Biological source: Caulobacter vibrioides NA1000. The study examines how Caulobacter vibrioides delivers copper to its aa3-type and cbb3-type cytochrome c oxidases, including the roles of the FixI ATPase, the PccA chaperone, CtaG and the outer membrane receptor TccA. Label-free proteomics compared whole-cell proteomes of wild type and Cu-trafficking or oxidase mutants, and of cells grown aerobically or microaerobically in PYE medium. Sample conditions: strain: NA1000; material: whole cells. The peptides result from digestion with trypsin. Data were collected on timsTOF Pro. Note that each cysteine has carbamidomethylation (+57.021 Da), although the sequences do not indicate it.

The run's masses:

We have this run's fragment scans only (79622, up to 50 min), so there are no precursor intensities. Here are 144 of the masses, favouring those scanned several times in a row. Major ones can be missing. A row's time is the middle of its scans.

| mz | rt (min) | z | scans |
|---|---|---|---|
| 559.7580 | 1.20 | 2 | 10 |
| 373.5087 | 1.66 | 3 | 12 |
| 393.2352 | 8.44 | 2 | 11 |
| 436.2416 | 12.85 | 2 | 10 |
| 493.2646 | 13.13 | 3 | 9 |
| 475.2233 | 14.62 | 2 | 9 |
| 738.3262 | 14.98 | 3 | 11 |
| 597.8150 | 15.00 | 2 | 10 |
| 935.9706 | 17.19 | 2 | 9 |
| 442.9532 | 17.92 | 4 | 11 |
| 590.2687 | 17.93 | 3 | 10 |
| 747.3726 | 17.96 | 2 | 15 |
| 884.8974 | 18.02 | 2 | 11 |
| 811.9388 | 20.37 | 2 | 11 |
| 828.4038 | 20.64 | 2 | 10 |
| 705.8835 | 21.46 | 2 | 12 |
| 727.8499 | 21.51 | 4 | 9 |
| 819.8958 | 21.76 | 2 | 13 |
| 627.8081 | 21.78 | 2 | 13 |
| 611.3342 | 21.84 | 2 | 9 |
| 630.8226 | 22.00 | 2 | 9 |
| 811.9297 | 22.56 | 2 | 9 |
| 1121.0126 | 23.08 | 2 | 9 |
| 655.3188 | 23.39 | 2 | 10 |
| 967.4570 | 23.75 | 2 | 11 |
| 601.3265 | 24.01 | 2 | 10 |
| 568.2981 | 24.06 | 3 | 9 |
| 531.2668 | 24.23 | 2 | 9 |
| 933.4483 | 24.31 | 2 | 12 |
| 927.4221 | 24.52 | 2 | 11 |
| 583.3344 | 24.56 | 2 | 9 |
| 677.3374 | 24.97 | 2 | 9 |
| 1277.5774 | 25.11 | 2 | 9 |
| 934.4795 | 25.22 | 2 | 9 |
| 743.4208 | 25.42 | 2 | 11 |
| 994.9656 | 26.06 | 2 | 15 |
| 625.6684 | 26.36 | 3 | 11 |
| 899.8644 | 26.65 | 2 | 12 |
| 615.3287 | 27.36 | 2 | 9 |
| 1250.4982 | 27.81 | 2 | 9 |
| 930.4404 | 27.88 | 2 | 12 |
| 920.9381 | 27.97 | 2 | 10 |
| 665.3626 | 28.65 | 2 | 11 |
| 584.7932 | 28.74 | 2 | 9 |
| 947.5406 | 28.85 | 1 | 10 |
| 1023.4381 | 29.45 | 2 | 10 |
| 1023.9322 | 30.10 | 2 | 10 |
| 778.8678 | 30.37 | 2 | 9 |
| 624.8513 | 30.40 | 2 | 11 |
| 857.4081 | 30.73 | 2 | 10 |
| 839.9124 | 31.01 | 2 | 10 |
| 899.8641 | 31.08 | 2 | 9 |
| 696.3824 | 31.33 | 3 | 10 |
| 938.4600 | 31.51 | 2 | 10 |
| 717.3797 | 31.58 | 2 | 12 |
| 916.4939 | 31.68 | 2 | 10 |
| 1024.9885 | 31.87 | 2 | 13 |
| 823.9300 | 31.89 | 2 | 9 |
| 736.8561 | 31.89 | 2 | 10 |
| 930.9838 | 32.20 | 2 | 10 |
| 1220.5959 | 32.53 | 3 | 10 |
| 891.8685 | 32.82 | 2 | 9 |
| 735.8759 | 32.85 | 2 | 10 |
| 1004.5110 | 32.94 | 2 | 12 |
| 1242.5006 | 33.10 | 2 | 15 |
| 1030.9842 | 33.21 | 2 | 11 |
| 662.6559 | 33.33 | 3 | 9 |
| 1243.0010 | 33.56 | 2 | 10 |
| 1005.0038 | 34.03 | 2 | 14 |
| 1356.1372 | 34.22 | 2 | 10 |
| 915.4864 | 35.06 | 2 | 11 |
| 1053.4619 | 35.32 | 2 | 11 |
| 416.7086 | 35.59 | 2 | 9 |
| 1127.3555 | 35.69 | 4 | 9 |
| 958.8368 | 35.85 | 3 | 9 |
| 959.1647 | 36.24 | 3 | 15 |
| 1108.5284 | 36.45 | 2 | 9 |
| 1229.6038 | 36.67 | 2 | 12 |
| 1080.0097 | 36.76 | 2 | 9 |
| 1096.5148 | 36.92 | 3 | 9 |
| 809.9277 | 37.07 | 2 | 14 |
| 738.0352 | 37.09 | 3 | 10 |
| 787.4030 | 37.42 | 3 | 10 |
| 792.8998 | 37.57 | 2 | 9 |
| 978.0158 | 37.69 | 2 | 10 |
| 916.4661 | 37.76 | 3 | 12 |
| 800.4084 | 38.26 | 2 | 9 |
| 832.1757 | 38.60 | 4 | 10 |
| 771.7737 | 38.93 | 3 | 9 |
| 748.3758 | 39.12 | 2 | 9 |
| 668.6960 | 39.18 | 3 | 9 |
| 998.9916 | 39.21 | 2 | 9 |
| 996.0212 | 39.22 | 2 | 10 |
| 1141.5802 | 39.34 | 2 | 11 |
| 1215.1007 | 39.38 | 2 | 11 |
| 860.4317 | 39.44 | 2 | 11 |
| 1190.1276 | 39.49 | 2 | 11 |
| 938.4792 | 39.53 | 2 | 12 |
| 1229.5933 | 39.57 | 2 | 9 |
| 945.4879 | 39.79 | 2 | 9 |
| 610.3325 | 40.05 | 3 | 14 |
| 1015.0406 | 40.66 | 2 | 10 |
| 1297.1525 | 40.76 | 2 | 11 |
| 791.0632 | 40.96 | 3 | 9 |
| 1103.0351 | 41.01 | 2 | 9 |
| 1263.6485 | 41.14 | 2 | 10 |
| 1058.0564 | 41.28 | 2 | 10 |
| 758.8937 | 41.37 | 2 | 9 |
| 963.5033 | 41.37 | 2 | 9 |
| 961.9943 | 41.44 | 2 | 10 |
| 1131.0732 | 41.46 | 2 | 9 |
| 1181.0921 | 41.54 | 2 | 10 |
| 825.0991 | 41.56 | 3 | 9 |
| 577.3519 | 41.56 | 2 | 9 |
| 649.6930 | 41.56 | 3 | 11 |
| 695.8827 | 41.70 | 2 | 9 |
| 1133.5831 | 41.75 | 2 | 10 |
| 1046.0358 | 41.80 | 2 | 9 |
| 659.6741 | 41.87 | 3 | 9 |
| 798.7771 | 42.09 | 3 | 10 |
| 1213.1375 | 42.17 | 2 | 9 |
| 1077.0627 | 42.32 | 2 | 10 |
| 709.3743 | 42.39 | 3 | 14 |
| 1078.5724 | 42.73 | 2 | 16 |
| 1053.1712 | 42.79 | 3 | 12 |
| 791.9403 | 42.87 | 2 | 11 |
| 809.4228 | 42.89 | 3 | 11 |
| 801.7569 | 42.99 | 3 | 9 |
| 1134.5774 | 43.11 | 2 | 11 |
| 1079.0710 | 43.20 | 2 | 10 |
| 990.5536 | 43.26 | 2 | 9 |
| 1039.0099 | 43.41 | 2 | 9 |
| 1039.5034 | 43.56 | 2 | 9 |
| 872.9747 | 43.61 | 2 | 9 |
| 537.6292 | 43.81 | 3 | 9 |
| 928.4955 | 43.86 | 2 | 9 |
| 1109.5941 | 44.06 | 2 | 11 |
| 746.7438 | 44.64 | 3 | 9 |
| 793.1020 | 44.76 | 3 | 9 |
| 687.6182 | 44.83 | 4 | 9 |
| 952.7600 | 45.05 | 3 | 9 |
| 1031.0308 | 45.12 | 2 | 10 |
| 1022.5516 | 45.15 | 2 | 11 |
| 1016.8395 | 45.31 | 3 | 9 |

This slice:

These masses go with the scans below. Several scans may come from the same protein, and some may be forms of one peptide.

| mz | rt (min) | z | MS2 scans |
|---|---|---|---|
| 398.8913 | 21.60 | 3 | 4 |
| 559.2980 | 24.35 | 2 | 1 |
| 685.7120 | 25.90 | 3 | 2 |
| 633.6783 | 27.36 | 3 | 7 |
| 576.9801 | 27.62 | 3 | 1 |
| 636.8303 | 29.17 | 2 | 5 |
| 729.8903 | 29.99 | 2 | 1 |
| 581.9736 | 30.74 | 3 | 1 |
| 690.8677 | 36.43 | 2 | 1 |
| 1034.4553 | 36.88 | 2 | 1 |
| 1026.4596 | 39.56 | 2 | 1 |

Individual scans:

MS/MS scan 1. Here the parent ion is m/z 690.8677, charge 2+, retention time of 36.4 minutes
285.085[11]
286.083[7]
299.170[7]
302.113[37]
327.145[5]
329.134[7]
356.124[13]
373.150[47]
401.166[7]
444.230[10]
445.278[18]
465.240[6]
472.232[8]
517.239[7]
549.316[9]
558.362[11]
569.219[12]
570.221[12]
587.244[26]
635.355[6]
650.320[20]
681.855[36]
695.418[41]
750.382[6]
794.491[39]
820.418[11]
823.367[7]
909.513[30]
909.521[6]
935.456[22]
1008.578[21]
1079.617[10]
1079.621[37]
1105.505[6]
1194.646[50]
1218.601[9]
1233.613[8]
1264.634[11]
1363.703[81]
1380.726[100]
Call: WDAVDVHLNALK [0.99]
Source protein: CheE protein (cheE, A0A0H3C6W4)
Identified fragments: int(LNA) (299.170), b2 (302.113), b3 (373.150), int(DAVD) (401.166), y4 (445.278), b9-NH3++ (517.239), y5 (558.362), b5 (587.244), precursor-H2O++ (681.855), y6 (695.418), y7 (794.491), b7 (823.367), y8 (909.513), y9 (1008.578), y10 (1079.621), y11 (1194.646), precursor (1380.726)

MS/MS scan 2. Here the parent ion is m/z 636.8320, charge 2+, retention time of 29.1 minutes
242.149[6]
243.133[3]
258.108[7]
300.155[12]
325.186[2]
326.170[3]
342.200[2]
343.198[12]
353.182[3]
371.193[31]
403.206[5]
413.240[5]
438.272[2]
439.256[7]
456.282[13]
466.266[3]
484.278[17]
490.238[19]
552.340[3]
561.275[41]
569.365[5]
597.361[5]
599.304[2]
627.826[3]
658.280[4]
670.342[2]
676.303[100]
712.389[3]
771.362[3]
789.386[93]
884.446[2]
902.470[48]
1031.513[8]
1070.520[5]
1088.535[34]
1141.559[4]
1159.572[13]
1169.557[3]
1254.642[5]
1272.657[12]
Call: LAGELLDASNNR [0.99]
Source protein: Small ribosomal subunit protein uS7 (rpsG, B8H415)
Identified fragments: b3 (242.149), int(EL) (243.133), int(AGE) (258.108), int(GEL) (300.155), a4 (343.198), b4-H2O (353.182), b4 (371.193), y3 (403.206), int(GELL) (413.240), a5 (456.282), b5-H2O (466.266), b5 (484.278), y4 (490.238), y5 (561.275), a6 (569.365), b6 (597.361), precursor-H2O++ (627.826), y6 (676.303), b7 (712.389), y7 (789.386), y8 (902.470), y9 (1031.513), y10-H2O (1070.520), y10 (1088.535), y11-H2O (1141.559), y11 (1159.572), precursor (1272.657)

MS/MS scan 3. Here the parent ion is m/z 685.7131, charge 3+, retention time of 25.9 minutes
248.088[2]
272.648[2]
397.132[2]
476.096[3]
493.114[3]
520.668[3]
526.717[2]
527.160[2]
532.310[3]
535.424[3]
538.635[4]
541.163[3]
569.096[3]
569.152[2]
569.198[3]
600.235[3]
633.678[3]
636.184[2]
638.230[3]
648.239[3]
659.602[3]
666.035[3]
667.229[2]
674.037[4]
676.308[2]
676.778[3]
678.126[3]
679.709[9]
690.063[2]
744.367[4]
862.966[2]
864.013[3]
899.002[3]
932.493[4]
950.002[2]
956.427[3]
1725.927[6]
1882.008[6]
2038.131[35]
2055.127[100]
Call: RVGGATYQVPVEVRPDRR [0.60]
Source protein: Small ribosomal subunit protein uS7 (rpsG, B8H415), if the peptide is right
Identified fragments: y17+++ (633.678), precursor-H2O+++ (679.709), b16++ (862.966), b9 (932.493), y17++ (950.002), y15-NH3 (1725.927), y17-NH3 (1882.008), precursor (2055.127)

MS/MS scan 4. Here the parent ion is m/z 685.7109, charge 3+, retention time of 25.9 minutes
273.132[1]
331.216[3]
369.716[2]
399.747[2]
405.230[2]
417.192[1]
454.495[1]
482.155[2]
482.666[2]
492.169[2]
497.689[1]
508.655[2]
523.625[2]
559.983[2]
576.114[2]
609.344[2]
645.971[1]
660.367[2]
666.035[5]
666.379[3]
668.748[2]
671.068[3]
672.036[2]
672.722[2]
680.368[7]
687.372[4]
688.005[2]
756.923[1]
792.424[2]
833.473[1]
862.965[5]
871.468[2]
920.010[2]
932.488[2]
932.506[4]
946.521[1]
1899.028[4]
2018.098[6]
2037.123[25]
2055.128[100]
Call: RVGGATYQVPVEVRPDRR [0.60]
Source protein: Small ribosomal subunit protein uS7 (rpsG, B8H415), if the peptide is right
Identified fragments: y2 (331.216), b14++ (756.923), b16++ (862.965), b9 (932.488), y17 (1899.028), precursor (2055.128)

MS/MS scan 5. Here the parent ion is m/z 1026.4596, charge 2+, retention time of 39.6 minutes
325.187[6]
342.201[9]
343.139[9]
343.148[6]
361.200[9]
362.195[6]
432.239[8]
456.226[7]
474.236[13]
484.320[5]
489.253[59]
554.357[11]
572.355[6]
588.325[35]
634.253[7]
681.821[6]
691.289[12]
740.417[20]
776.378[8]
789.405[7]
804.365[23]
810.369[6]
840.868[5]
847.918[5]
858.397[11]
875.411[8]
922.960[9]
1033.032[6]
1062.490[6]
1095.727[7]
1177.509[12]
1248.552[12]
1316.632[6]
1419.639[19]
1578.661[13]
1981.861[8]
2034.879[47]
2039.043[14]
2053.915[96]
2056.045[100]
Call: AAMSLCGLADNCAEVGAWR [0.99]
Source protein: CheE protein (cheE, A0A0H3C6W4)
Identified fragments: b4-H2O (343.148), y2 (361.200), y3 (432.239), b5-H2O (456.226), b5 (474.236), y4 (489.253), y5 (588.325), b7 (691.289), a8 (776.378), b8 (804.365), b9 (875.411), y9 (1062.490), y10 (1177.509), y11 (1248.552), y14 (1578.661)

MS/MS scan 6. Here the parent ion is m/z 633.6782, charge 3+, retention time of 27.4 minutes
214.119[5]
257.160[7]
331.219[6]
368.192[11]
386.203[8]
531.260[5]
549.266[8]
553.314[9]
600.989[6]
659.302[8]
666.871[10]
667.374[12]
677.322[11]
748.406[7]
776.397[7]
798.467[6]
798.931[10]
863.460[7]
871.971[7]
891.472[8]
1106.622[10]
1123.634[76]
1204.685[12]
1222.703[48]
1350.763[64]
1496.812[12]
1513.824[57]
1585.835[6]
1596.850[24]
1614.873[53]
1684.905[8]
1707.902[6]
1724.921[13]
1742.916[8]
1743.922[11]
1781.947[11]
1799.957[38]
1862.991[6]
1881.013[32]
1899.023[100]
Call: VGGATYQVPVEVRPDRR [0.99]
Source protein: Small ribosomal subunit protein uS7 (rpsG, B8H415)
Identified fragments: b3 (214.119), y2 (331.219), b5-H2O (368.192), b5 (386.203), b6-H2O (531.260), b6 (549.266), y9-H2O++ (553.314), y11-H2O++ (666.871), y11-NH3++ (667.374), b7 (677.322), y12-H2O++ (748.406), b8 (776.397), y6 (798.467), y13-H2O++ (798.931), y15-NH3++ (863.460), y15++ (871.971), y16-H2O++ (891.472), y9-NH3 (1106.622), y9 (1123.634), y10-H2O (1204.685), y10 (1222.703), y11 (1350.763), y12-NH3 (1496.812), y12 (1513.824), y13-H2O (1596.850), y13 (1614.873), b16-NH3 (1707.902), b16 (1724.921), y15 (1742.916), y15 iso1 (1743.922), y16-H2O (1781.947), y16 (1799.957), precursor (1899.023)

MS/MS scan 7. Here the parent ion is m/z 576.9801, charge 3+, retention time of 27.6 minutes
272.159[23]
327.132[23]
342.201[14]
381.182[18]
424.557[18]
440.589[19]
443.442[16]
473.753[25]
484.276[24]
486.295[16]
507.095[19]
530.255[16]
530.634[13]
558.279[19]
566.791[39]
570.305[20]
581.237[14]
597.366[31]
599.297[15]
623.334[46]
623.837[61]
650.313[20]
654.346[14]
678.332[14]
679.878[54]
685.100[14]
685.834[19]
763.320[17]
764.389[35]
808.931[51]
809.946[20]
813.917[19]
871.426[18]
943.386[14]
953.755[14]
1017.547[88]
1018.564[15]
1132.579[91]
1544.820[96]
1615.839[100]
Compared with scan 2, this peptide measures about 456.27 Da heavier. Recurring here: scan 2's b5 and b6. Shifted by that mass: that scan's y5 to 1017.547 (y10 here), y6 to 1132.579 (y11 here), y10 to 1544.820 (y15 here), y11 to 1615.839 (y16 here).
Call: LAGELLDASNNRGTAVK [0.90]
Source protein: Small ribosomal subunit protein uS7 (rpsG, B8H415)
Identified fragments: int(TAV) (272.159), y9++ (473.753), b5 (484.276), y11-NH3++ (558.279), y11++ (566.791), b6 (597.366), y12++ (623.334), y12++ iso1 (623.837), y13++ (679.878), y15-NH3++ (764.389), y10 (1017.547), y11 (1132.579), y15 (1544.820), y16 (1615.839)

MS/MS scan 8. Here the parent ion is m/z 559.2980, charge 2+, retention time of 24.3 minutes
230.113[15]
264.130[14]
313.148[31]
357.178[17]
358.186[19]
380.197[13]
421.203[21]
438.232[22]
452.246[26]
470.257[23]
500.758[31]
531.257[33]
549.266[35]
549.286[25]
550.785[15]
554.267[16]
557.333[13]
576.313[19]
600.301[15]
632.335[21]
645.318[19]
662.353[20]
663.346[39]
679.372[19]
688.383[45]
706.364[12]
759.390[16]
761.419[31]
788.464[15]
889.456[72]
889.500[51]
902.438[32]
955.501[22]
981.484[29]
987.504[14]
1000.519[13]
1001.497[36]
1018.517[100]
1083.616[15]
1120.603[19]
Call: not identified

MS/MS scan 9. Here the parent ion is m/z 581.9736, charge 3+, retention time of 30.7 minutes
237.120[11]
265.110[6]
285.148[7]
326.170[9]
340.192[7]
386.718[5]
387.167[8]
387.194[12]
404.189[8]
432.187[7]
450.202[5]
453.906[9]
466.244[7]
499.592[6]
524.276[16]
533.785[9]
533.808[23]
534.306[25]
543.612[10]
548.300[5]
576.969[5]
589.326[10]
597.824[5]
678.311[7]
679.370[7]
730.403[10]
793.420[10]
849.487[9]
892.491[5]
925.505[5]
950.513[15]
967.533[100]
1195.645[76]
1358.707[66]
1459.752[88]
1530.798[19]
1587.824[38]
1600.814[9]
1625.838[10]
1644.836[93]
Against scan 6, the neutral mass is about 155.11 Da lighter. Shifted by that mass: scan 6's y11 to 1195.645 (y10 here), y12 to 1358.707 (y11 here), y13 to 1459.752 (y12 here), y15 to 1587.824 (y14 here), y16 to 1644.836 (y15 here).
Call: VGGATYQ(+0.98)VPVEVRPDR [0.95]
Source protein: Small ribosomal subunit protein uS7 (rpsG, B8H415)
Identified fragments: int(Q(+0.98)VP) (326.170), y3 (387.194), y9++ (533.808), y9++ iso1 (534.306), y10-H2O++ (589.326), b7 (678.311), b13++ (679.370), y8-NH3 (950.513), y8 (967.533), y10 (1195.645), y11 (1358.707), y12 (1459.752), y13 (1530.798), y14 (1587.824), y15 (1644.836)

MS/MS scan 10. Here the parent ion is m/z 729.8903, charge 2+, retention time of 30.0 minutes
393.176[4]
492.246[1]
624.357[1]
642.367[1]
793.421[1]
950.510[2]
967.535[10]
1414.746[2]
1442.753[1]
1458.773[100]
Call: TYQVPVEVRPDR [0.90]
Source protein: Small ribosomal subunit protein uS7 (rpsG, B8H415)
Identified fragments: b3 (393.176), b4 (492.246), y5-H2O (624.357), y5 (642.367), y8-NH3 (950.510), y8 (967.535), precursor (1458.773)

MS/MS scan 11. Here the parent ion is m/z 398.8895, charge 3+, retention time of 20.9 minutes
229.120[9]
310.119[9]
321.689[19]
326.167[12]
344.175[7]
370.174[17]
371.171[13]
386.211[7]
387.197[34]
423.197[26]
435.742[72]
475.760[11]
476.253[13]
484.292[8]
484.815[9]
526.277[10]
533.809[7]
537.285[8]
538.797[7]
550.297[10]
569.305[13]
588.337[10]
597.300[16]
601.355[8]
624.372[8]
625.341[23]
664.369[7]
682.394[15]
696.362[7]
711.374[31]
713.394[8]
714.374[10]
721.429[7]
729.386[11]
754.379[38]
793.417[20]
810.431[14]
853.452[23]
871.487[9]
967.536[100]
Relative to scan 9, the neutral mass is about 549.25 Da lighter. Recurring here: scan 9's y3, y8 and y9++.
Call: QVPVEVRPDR [0.99]
Source protein: Small ribosomal subunit protein uS7 (rpsG, B8H415)
Identified fragments: int(VE) (229.120), y5++ (321.689), y3-NH3 (370.174), y6++ (386.211), y3 (387.197), y7++ (435.742), y8-NH3++ (475.760), int(VEVR) (484.292), y4-NH3 (526.277), y9++ (533.809), y5-NH3 (625.341), y6-NH3 (754.379), y7-NH3 (853.452), y8 (967.536)

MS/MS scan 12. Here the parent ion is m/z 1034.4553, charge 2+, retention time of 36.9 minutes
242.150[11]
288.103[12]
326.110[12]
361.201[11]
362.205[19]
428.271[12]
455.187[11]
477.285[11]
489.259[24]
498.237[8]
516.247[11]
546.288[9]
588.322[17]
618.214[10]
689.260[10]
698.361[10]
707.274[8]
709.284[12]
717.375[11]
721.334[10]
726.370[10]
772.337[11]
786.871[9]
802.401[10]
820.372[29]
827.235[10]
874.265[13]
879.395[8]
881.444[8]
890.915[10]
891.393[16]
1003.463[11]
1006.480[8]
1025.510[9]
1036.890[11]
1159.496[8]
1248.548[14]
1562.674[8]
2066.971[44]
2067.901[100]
Against scan 5, the neutral mass is about 15.99 Da heavier. Recurring here: that scan's y2, y4, y5 and y11. Shifted by that mass: that scan's b7 to 707.274, b8 to 820.372, b9 to 891.393.
Call: AAM(+15.99)SLCGLADNCAEVGAWR [0.90]
Source protein: CheE protein (cheE, A0A0H3C6W4)
Identified fragments: int(GLA) (242.150), y2 (361.201), y4 (489.259), y5 (588.322), b7 (707.274), y6 (717.375), b8 (820.372), b9 (891.393), y10-H2O (1159.496), y11 (1248.548), precursor (2067.901)

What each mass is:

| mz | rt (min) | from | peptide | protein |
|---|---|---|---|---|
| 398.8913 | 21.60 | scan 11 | QVPVEVRPDR | rpsG |
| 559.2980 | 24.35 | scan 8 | not assigned | - |
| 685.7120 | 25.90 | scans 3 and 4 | RVGGATYQVPVEVRPDRR (uncertain) | rpsG, if the peptide is right |
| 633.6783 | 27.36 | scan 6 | VGGATYQVPVEVRPDRR | rpsG |
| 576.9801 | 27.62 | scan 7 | LAGELLDASNNRGTAVK | rpsG |
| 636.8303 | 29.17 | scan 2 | LAGELLDASNNR | rpsG |
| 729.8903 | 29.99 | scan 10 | TYQVPVEVRPDR | rpsG |
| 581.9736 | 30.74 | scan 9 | VGGATYQ(+0.98)VPVEVRPDR | rpsG |
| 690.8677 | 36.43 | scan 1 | WDAVDVHLNALK | cheE |
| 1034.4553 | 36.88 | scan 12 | AAM(+15.99)SLCGLADNCAEVGAWR | cheE |
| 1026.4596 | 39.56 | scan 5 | AAMSLCGLADNCAEVGAWR | cheE |

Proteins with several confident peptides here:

- Scans 1, 5 and 12: 2 peptides of CheE protein (cheE, A0A0H3C6W4). These scans cover residues 94-124 of its 156 residues.
- Scans 2, 6, 7, 9, 10 and 11: 6 peptides of Small ribosomal subunit protein uS7 (rpsG, B8H415). These scans cover residues 81-97 and 121-137 of its 157 residues. Scans 3 and 4 may belong here too.